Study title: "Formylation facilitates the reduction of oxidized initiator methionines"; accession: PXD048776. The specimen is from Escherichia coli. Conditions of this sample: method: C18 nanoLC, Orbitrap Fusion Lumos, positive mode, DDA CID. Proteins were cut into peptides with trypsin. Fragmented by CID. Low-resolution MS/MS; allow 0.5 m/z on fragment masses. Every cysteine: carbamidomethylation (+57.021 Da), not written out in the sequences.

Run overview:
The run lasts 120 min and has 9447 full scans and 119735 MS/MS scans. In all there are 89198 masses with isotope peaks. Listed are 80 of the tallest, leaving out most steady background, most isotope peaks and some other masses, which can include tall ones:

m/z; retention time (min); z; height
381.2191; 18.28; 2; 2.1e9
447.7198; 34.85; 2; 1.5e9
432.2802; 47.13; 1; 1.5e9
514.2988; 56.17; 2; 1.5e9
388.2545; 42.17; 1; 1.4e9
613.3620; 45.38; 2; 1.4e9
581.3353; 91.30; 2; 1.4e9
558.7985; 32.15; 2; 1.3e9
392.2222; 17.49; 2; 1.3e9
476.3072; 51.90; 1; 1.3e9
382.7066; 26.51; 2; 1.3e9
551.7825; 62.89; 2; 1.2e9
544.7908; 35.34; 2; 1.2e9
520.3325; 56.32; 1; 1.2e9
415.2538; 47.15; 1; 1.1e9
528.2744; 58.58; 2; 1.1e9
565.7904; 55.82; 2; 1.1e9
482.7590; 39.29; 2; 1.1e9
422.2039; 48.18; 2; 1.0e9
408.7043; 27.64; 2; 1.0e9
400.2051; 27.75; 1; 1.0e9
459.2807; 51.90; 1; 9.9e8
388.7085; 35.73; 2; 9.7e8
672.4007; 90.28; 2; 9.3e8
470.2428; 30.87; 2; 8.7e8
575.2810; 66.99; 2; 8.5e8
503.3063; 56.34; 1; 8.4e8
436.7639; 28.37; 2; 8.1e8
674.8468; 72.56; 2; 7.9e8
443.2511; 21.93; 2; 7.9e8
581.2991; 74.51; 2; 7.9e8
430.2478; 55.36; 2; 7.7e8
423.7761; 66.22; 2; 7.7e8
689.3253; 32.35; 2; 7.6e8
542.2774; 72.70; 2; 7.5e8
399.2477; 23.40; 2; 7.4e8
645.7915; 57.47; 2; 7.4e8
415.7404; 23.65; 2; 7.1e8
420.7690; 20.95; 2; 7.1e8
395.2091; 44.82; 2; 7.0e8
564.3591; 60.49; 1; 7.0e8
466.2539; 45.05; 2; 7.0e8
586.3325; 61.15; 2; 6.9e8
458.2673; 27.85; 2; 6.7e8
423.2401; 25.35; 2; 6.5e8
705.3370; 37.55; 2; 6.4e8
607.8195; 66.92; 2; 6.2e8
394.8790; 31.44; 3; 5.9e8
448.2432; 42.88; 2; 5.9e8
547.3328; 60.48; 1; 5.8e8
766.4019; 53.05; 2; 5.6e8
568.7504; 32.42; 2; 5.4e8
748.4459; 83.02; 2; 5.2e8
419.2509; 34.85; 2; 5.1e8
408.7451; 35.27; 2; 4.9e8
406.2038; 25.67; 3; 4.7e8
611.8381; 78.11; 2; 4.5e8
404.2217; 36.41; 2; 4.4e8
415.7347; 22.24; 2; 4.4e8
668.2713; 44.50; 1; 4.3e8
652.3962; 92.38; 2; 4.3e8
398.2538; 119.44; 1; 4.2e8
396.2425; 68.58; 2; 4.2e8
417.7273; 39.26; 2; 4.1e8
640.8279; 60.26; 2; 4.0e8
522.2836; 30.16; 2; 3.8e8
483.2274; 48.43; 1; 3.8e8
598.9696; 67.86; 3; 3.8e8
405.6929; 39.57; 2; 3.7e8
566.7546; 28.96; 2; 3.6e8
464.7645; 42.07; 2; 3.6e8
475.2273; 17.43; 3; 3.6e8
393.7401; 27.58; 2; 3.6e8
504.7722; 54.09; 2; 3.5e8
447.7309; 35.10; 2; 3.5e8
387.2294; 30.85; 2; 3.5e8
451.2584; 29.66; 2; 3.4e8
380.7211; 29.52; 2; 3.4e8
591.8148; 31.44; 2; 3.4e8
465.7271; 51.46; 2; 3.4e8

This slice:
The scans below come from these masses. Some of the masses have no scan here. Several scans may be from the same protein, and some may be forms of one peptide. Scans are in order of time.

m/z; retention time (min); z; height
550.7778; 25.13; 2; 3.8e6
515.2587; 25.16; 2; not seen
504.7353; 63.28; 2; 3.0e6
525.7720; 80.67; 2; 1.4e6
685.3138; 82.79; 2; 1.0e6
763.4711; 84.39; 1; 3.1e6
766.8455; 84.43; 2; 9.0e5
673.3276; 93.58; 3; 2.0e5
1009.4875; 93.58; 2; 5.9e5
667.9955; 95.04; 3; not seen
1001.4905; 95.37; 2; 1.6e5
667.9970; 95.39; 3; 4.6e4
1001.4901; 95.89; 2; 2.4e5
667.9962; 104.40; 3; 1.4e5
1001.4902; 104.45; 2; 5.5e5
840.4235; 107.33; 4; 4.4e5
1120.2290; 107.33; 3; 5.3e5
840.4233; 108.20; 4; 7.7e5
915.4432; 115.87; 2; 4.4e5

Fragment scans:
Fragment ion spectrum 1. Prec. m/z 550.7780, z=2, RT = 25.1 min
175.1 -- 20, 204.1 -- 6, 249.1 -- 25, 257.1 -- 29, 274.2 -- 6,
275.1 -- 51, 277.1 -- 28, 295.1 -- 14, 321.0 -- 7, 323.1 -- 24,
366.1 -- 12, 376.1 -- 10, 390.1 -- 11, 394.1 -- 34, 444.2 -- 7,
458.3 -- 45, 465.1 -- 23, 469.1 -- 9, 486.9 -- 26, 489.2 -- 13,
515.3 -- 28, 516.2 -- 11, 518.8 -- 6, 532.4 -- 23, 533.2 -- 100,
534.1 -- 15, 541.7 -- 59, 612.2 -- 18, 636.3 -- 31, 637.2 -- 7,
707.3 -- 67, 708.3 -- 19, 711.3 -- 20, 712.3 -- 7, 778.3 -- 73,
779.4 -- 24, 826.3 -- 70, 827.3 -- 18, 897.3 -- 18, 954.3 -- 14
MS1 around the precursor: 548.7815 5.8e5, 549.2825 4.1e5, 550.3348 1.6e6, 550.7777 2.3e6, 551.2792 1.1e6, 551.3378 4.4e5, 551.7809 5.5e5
Assigned peaks: y8 778.3 | b9 826.3 | y7 707.3 | prec-H2O²⁺ 541.7 | y3 275.1 | y9²⁺ 458.3 | b5 394.1 | y6 636.3 | y3-H2O 257.1 | y11²⁺ 515.3 | y10²⁺ 486.9 | y8 isotope 779.4 | b4 323.1 | b6 465.1 | b8 711.3 | y7 isotope 708.3 | b9 isotope 827.3 | b10 897.3 | b7 612.2 | b11 954.3 | a4 295.1 | y5 489.2 | a5 366.1 | y4 390.1 | b5-H2O 376.1 | y6 isotope 637.2 | b8 isotope 712.3 | y2 204.1
Proposed peptide: AGGHAAFVDAGK
Chance of being right: 99%
Source protein: Tryptophanase (tnaA, P0A853)

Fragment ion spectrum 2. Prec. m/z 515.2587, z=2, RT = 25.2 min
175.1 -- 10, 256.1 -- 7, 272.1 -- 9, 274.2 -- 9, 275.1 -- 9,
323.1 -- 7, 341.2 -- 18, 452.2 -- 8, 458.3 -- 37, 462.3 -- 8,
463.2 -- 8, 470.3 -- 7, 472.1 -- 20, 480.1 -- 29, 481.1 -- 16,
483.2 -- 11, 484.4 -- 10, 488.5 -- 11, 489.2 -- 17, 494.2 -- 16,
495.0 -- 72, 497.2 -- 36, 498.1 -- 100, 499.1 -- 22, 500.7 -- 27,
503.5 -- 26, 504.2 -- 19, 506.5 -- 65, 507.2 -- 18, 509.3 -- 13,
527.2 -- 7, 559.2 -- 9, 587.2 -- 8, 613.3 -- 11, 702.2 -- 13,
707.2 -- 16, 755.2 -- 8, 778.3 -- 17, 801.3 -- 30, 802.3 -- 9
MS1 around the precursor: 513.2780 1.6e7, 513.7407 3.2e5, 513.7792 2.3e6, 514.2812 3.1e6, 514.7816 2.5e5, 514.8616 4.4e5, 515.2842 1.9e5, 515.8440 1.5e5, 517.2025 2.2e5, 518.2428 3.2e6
Relative to scan 1, the neutral mass is about 71.04 Da lighter. Recurring here: that scan's y5, y7, y8 and y9²⁺. Shifted by that mass: scan 1's b5 to 323.1 (b4 here), b9 to 755.2 (b8 here).
Assigned peaks: prec-H2O²⁺ 506.5 | y9²⁺ 458.3 | y5-NH3 472.1 | y5 489.2 | y8 778.3 | y7 707.2 | b8 755.2 | b4 323.1
Proposed peptide: GGHAAFVDAGK
Chance of being right: 98%
Source protein: Tryptophanase (tnaA, P0A853)

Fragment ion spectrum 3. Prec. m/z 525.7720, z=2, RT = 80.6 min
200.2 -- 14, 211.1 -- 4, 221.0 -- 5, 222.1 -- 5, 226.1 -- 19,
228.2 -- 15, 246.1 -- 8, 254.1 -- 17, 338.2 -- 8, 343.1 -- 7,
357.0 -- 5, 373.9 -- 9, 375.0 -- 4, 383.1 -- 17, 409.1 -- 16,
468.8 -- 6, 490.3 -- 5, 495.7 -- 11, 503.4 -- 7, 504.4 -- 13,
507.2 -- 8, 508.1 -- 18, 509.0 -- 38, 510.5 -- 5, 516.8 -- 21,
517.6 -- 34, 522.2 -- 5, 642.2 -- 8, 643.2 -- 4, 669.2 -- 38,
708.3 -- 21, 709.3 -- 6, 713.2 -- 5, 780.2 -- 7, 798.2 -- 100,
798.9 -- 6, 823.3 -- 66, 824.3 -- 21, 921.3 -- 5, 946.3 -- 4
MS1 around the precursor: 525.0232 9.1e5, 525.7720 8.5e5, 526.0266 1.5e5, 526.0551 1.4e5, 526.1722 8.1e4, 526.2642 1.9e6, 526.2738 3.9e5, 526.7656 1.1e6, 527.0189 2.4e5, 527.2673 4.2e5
Assigned peaks: y6 823.3 | prec-NH3²⁺ 517.6 | y6 isotope 824.3 | prec-H2O²⁺ 516.8 | y5 708.3 | y3 409.1 | b2 228.2 | y2 338.2 | b5 642.2 | b3 343.1 | y7²⁺ 468.8 | y5 isotope 709.3 | b6 713.2 | y4 522.2 | b2-NH3 211.1 | b5 isotope 643.2
Proposed peptide: NLDWLAYR
Chance of being right: 99%
Source protein: Tryptophanase (tnaA, P0A853)

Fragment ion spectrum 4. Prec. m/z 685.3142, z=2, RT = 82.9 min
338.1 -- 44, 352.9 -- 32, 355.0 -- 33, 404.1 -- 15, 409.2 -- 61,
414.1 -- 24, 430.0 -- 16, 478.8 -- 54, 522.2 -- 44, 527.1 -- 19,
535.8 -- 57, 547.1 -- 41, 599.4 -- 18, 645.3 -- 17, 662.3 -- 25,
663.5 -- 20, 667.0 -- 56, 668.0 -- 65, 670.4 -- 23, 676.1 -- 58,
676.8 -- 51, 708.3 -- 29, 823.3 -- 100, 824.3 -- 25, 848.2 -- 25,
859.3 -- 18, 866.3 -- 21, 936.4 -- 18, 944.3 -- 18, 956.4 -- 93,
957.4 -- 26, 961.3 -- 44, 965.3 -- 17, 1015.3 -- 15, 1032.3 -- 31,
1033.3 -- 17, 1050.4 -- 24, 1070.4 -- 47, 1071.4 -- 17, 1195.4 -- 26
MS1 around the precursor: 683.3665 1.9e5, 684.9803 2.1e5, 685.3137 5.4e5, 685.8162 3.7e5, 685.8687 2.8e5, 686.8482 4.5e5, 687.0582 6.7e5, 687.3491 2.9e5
Relative to scan 3, the neutral mass is about 319.08 Da heavier. Shared peaks include scan 3's y2, y3, y4, y5 and y6. Shifted by that mass: scan 3's b2 to 547.1 (b5 here), b5 to 961.3 (b8 here), b6 to 1032.3 (b9 here).
Assigned peaks: y6 823.3 | y3 409.2 | prec-H2O²⁺ 676.1 | y2 338.1 | y4 522.2 | b8 961.3 | b5 547.1 | b9 1032.3 | y5 708.3 | b10 1195.4 | y6 isotope 824.3 | b7 848.2 | y8 1050.4 | y9²⁺ 599.4 | b8-NH3 944.3 | y7 936.4 | b9 isotope 1033.3 | b9-NH3 1015.3
Proposed peptide: DGM(ox)NLDWLAYR
Chance of being right: 99%
Source protein: Tryptophanase (tnaA, P0A853)

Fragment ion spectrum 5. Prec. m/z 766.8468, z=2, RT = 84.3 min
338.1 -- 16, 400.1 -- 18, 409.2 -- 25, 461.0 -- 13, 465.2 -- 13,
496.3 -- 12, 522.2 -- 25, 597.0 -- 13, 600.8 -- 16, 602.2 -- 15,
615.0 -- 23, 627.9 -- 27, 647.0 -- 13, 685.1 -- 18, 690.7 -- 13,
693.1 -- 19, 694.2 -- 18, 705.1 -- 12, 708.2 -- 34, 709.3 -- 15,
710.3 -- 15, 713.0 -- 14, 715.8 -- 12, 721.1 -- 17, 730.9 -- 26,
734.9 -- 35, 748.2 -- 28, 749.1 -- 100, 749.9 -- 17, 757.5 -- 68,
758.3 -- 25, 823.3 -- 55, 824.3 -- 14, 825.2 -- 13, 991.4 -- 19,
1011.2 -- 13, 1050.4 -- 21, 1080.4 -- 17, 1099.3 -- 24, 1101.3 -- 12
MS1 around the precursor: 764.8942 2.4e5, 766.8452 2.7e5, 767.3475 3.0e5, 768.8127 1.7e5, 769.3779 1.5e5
Compared with scan 4, this peptide measures about 163.07 Da heavier. Recurring here: that scan's y2, y3, y4, y5, y6 and y8. Shifted by that mass: scan 4's b5 to 710.3 (b6 here), b7 to 1011.2 (b8 here).
Assigned peaks: prec-H2O²⁺ 757.5 | y6 823.3 | y5 708.2 | y10²⁺ 627.9 | y3 409.2 | y4 522.2 | y8 1050.4 | b6-NH3 693.1 | y2 338.1 | b6 710.3 | y5 isotope 709.3 | y6 isotope 824.3 | b8 1011.2 | b5 597.0
Proposed peptide: YDGM(ox)NLDWLAYR
Chance of being right: 99%
Source protein: Tryptophanase (tnaA, P0A853)

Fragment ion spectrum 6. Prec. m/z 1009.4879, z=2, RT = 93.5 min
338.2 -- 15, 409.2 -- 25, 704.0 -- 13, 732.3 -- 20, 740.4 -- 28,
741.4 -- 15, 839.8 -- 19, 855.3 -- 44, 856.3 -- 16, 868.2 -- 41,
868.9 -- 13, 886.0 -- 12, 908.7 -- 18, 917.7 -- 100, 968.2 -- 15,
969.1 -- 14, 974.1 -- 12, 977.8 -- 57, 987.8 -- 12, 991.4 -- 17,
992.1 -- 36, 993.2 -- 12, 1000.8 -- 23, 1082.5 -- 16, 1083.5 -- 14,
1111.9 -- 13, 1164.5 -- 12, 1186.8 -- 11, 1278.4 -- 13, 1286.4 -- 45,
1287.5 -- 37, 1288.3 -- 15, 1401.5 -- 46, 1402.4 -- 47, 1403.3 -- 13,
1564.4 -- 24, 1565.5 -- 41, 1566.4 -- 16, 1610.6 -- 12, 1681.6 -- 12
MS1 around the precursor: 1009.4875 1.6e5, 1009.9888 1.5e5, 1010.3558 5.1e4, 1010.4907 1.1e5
Assigned peaks: y15²⁺ 917.7 | y11 isotope 1402.4 | y11 1401.5 | y10 1286.4 | y6 855.3 | y14²⁺ 868.2 | y10 isotope 1287.5 | y5 740.4 | y3 409.2 | y12 1564.4 | b7 732.3 | y13²⁺ 839.8 | y8 1082.5 | y6 isotope 856.3 | y7 968.2 | y2 338.2 | y5 isotope 741.4 | y8 isotope 1083.5 | b12 1278.4
Proposed peptide: LAVGLYDGM(ox)NLDW(diox)LAYR
Chance of being right: 85%
Source protein: Tryptophanase (tnaA, P0A853)

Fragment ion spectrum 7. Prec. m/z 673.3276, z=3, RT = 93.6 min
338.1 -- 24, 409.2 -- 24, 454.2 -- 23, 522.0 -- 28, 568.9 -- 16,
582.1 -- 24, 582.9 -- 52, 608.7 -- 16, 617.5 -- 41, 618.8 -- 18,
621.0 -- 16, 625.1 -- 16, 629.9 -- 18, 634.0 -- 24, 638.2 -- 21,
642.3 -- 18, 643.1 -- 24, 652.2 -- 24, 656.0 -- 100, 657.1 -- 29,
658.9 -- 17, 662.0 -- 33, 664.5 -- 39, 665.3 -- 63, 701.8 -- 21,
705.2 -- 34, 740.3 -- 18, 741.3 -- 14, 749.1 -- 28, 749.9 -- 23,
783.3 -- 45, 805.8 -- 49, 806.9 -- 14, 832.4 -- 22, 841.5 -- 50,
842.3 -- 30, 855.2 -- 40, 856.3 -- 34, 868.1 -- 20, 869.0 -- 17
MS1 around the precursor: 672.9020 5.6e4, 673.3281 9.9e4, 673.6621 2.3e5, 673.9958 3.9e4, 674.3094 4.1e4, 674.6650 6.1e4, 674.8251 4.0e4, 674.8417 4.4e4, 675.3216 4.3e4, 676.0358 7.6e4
Same neutral mass as scan 6, in a different charge state and at about the same time. Recurring here: that scan's y2, y3, y5, y6 and y14²⁺.
Assigned peaks: b14²⁺ 805.8 | y12²⁺ 783.3 | b6 617.5 | y6 855.2 | b13²⁺ 749.1 | y4 522.0 | y2 338.1 | y3 409.2 | b5 454.2 | y11²⁺ 701.8 | y14²⁺ 868.1 | y5 740.3
Proposed peptide: LAVGLYDGM(ox)NLDW(diox)LAYR
Chance of being right: 90%
Source protein: Tryptophanase (tnaA, P0A853)

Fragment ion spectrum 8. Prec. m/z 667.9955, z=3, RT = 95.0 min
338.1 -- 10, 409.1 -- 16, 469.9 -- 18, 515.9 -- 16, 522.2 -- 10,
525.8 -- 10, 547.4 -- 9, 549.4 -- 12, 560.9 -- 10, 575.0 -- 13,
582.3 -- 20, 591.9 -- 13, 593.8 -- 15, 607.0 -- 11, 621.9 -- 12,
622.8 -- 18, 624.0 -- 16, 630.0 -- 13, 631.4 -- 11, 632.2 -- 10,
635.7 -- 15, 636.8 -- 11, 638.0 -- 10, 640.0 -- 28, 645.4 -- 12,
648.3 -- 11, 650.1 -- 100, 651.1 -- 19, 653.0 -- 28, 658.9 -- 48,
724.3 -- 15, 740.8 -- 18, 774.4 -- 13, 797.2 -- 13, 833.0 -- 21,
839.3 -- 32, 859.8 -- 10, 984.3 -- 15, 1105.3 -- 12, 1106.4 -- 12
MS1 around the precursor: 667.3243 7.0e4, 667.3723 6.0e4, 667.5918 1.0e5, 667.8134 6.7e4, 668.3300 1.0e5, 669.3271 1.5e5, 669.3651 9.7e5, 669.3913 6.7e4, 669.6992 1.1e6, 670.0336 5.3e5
Assigned peaks: y6 839.3 | b12²⁺ 640.0 | b15²⁺ 833.0 | b11²⁺ 582.3 | b13²⁺ 740.8 | y3 409.1 | y10²⁺ 635.7 | y5 724.3 | b14²⁺ 797.2 | y9²⁺ 607.0 | y4 522.2 | y2 338.1 | y14²⁺ 859.8 | b10²⁺ 525.8
Proposed peptide: LAVGLYDGM(ox)NLDW(ox)LAYR
Chance of being right: 40%
Source protein: Tryptophanase (tnaA, P0A853), if the peptide is right

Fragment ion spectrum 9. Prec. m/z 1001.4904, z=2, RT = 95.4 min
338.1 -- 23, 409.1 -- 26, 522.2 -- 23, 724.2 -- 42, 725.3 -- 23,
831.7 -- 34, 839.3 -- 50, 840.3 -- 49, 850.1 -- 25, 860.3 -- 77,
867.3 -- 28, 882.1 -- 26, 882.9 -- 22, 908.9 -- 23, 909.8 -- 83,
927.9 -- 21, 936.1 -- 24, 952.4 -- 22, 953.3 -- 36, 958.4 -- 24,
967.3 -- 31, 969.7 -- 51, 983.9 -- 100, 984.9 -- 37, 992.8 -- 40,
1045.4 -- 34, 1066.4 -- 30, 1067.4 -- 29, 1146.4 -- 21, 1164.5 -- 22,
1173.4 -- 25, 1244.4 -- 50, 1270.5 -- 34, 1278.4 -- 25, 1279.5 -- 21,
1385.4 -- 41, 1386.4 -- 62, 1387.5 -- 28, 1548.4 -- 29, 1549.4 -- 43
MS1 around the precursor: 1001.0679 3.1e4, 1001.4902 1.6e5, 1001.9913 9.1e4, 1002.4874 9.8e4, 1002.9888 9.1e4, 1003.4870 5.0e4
Relative to scan 7, this peptide measures about 15.99 Da lighter. The peaks in common include that scan's y2, y3 and y4. Moved by the same mass, divided by the ion's charge: scan 7's y5 to 724.2, y6 to 839.3, y14²⁺ to 860.3.
Assigned peaks: y15²⁺ 909.8 | y14²⁺ 860.3 | y6 839.3 | y5 724.2 | y11 1385.4 | prec-H2O²⁺ 992.8 | y10 1270.5 | y13²⁺ 831.7 | y8 1066.4 | y12 1548.4 | y3 409.1 | b12 1278.4 | b9 or y16-H2O²⁺ 936.1 | y2 338.1 | y4 522.2 | y5 isotope 725.3 | y7 952.4 | b12 isotope 1279.5 | b11-NH3 1146.4
Proposed peptide: LAVGLYDGM(ox)NLDW(ox)LAYR
Chance of being right: 90%
Source protein: Tryptophanase (tnaA, P0A853)

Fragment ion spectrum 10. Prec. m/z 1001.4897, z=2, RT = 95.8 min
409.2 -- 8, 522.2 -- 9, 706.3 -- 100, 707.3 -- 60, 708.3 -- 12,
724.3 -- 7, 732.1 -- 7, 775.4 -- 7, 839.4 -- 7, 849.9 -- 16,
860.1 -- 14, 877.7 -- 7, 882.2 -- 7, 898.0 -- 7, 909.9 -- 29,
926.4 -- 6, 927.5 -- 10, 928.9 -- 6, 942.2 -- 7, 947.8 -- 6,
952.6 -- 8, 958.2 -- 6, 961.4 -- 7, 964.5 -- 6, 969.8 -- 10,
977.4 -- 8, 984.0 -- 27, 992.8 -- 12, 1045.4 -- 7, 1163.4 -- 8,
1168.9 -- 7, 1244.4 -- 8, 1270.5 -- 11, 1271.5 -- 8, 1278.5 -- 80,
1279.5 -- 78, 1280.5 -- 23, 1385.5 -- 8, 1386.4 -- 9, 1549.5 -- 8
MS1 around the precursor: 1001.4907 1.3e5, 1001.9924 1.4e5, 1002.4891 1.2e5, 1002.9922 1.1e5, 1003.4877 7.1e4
The same precursor as scan 9 and at about the same time. The peaks in common include scan 9's y4, y5, y6, y7, y10, y11, y14²⁺ and y15²⁺.
Assigned peaks: y5-H2O 706.3 | b12 1278.5 | b12 isotope 1279.5 | y5-H2O isotope 707.3 | y15²⁺ 909.9 | y14²⁺ 860.1 | y10 1270.5 | y11 isotope 1386.4 | y4 522.2 | y11 1385.5 | y10 isotope 1271.5 | y7 952.6 | y3 409.2 | b11 1163.4 | b7 732.1 | y5 724.3 | y6 839.4
Proposed peptide: LAVGLYDGM(ox)NLDW(ox)LAYR
Chance of being right: 90%
Source protein: Tryptophanase (tnaA, P0A853)

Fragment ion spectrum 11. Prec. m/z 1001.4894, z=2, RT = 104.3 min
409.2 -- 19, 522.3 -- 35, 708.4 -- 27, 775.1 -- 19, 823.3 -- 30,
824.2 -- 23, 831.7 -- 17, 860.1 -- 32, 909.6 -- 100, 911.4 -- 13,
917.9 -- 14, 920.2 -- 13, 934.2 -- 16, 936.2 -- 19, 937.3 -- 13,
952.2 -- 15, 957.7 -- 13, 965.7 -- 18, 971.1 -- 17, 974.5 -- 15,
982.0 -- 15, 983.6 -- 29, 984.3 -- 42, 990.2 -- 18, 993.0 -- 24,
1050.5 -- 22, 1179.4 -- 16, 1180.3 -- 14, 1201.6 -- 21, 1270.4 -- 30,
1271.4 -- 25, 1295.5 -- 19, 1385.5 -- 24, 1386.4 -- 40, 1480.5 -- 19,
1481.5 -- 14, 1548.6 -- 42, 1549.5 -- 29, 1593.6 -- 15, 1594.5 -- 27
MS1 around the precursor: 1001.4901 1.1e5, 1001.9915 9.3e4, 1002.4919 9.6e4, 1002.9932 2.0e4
Compared with scan 7, the neutral mass is about 16.00 Da lighter. Shared peaks include scan 7's y3 and y4. Moved by the same mass, divided by the ion's charge: that scan's y12²⁺ to 775.1, y14²⁺ to 860.1.
Assigned peaks: y15²⁺ 909.6 | y12 1548.6 | y4 522.3 | y14²⁺ 860.1 | y10 1270.4 | y6 823.3 | y12 isotope 1549.5 | y5 708.4 | y10 isotope 1271.4 | y11 1385.5 | y8 1050.5 | b13 1480.5 | y12²⁺ 775.1 | y7 or y16-H2O²⁺ 936.2 | y3 409.2 | b9-H2O 934.2 | b11 1179.4 | b9 952.2 | b14 1593.6 | b11 isotope 1180.3 | b13 isotope 1481.5
Proposed peptide: LAVGLYDGM(diox)NLDWLAYR
Chance of being right: 90%
Source protein: Tryptophanase (tnaA, P0A853)

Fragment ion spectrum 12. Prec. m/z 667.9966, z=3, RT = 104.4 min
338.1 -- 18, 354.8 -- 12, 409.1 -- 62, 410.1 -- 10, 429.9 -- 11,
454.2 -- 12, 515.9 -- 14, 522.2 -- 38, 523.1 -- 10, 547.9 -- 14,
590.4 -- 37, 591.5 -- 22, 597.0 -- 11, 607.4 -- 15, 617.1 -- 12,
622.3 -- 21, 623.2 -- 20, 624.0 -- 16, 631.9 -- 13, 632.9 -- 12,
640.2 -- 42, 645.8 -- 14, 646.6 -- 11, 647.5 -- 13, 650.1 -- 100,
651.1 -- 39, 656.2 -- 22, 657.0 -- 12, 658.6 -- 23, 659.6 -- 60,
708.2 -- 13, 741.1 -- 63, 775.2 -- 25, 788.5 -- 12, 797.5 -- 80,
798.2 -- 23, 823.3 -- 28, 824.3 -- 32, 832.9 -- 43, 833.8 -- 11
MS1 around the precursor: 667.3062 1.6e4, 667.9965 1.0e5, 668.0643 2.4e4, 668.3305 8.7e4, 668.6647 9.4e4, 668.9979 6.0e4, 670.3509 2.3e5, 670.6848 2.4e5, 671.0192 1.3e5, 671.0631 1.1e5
The same neutral mass as scan 11, in a different charge state and at about the same time. The peaks in common include that scan's y3, y4, y5, y6 and y12²⁺.
Assigned peaks: b14²⁺ 797.5 | b13²⁺ 741.1 | y3 409.1 | b15²⁺ 832.9 | y4 522.2 | b11²⁺ 590.4 | y6 823.3 | y12²⁺ 775.2 | y2 338.1 | y9²⁺ 607.4 | y5 708.2 | b5 454.2 | b6 617.1 | b14-H2O²⁺ 788.5 | y5²⁺ 354.8 | y3 isotope 410.1 | y4 isotope 523.1
Proposed peptide: LAVGLYDGM(diox)NLDWLAYR
Chance of being right: 85%
Source protein: Tryptophanase (tnaA, P0A853)

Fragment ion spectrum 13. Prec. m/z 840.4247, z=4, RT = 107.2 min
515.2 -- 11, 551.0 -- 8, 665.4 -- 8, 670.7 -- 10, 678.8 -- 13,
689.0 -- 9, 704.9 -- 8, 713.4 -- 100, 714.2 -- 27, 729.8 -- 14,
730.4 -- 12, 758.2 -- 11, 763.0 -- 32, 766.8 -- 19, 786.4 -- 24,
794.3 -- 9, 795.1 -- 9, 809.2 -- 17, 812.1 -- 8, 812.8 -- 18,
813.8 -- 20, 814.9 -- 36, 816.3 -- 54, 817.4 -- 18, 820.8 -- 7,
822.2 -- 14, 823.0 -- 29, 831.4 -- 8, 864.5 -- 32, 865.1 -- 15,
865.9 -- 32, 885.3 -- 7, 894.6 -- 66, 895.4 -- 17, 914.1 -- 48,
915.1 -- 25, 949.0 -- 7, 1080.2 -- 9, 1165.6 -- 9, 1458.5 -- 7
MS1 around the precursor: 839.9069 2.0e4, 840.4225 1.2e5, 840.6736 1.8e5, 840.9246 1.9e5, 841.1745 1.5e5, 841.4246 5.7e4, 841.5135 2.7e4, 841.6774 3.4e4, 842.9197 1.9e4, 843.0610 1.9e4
Assigned peaks: -
Proposed peptide: none found

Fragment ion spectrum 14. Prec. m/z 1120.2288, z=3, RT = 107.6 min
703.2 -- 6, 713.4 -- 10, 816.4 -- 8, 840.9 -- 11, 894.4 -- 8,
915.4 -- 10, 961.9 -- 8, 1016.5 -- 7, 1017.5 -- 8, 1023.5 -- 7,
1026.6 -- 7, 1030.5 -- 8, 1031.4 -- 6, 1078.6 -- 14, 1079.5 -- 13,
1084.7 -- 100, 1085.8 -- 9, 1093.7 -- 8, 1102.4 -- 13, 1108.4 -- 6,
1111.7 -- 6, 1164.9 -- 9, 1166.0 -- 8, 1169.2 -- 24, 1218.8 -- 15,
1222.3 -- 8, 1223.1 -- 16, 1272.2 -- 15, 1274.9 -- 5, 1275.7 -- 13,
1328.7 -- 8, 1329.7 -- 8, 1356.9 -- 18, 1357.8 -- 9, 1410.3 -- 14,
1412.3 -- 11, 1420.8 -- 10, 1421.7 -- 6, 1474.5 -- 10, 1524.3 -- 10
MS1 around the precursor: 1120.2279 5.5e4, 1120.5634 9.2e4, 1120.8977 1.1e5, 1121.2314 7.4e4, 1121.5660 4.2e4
Assigned peaks: y25²⁺ 1272.2 | y27²⁺ 1410.3 | y28²⁺ 1474.5 | b8 915.4 | y23²⁺ 1164.9 | y26²⁺ 1328.7 | y18²⁺ 894.4 | b9 1030.5 | b6 703.2 | b9 isotope 1031.4
Proposed peptide: IAQVQYLVDGLEEIGVVCQQAGGH(ox)AAFVDAGK
Chance of being right: 30%
Source protein: Tryptophanase (tnaA, P0A853), if the peptide is right

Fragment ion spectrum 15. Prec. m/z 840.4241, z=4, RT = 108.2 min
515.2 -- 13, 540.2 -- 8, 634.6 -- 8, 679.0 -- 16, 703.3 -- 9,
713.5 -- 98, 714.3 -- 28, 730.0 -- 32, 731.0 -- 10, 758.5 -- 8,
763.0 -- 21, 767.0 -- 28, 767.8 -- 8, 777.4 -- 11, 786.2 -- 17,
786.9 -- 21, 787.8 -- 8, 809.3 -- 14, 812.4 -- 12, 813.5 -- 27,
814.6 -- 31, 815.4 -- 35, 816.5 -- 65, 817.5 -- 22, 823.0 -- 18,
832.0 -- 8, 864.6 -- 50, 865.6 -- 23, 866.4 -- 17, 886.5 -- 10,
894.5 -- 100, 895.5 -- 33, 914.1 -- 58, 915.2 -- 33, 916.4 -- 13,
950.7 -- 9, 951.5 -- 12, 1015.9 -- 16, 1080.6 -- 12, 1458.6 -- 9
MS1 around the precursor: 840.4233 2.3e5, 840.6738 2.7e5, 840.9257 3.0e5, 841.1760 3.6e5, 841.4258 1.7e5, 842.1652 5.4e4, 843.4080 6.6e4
Assigned peaks: y18²⁺ 894.5 | b7 or y16²⁺ 816.5 | b17²⁺ 914.1 | b16²⁺ 864.6 | y24³⁺ 815.4 | b13²⁺ 730.0 | y15²⁺ 767.0 | y20²⁺ 1015.9 | b13 1458.6 | b6 703.3 | b5 540.2 | y19³⁺ 634.6
Proposed peptide: IAQVQYLVDGLEEIGVVCQQAGGH(ox)AAFVDAGK
Chance of being right: 30%
Source protein: Tryptophanase (tnaA, P0A853), if the peptide is right

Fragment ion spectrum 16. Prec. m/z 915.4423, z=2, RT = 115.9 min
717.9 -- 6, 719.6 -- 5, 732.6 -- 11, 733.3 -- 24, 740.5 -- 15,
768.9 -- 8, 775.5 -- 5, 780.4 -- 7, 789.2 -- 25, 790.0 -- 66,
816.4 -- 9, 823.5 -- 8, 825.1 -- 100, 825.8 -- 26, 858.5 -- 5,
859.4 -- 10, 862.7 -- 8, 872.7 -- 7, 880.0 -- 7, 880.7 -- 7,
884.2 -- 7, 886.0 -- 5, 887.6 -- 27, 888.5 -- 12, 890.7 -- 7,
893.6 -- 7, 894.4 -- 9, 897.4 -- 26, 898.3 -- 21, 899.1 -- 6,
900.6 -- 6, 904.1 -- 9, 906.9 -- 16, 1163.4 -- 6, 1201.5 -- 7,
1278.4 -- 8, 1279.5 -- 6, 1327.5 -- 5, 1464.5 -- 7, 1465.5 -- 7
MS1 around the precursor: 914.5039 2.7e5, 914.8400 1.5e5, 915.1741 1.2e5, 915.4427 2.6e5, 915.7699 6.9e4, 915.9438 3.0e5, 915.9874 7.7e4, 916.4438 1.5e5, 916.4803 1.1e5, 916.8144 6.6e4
Compared with scan 10, the neutral mass is about 172.09 Da lighter. Shared peaks include scan 10's b11 and b12. Moved by the same mass: scan 10's y7 to 780.4 (y6 here).
Assigned peaks: b8 789.2 | y7 894.4 | b12 1278.4 | b13 isotope 1465.5 | b13 1464.5 | y6 780.4 | b11 1163.4 | b12 isotope 1279.5
Proposed peptide: LAVGLYDGM(ox)NLDWLAY
Chance of being right: 90%
Source protein: Tryptophanase (tnaA, P0A853)

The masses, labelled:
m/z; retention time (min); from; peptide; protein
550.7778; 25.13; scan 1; AGGHAAFVDAGK; tnaA
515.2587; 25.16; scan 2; GGHAAFVDAGK; tnaA
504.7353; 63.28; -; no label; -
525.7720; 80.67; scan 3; NLDWLAYR; tnaA
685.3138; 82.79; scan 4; DGM(ox)NLDWLAYR; tnaA
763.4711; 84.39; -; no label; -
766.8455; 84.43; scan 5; YDGM(ox)NLDWLAYR; tnaA
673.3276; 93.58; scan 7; LAVGLYDGM(ox)NLDW(diox)LAYR; tnaA
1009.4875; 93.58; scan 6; LAVGLYDGM(ox)NLDW(diox)LAYR; tnaA
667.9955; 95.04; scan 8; LAVGLYDGM(ox)NLDW(ox)LAYR (only a guess); tnaA, if the peptide is right
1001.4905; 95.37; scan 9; LAVGLYDGM(ox)NLDW(ox)LAYR; tnaA
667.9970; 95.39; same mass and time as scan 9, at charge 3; LAVGLYDGM(ox)NLDW(ox)LAYR; tnaA
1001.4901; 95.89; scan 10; LAVGLYDGM(ox)NLDW(ox)LAYR; tnaA
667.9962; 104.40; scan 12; LAVGLYDGM(diox)NLDWLAYR; tnaA
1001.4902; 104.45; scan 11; LAVGLYDGM(diox)NLDWLAYR; tnaA
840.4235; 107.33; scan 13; no label; -
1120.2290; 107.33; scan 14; IAQVQYLVDGLEEIGVVCQQAGGH(ox)AAFVDAGK (only a guess); tnaA, if the peptide is right
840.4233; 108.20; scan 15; IAQVQYLVDGLEEIGVVCQQAGGH(ox)AAFVDAGK (only a guess); tnaA, if the peptide is right
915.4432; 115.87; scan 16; LAVGLYDGM(ox)NLDWLAY; tnaA

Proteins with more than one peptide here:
- Scans 1, 2, 3, 4, 5, 6, 7, 9, 10, 11, 12 and 16: 7 peptides of Tryptophanase (tnaA, P0A853). These scans cover residues 318-334 and 355-366 of its 471 residues. Scans 8, 14 and 15 may belong here too.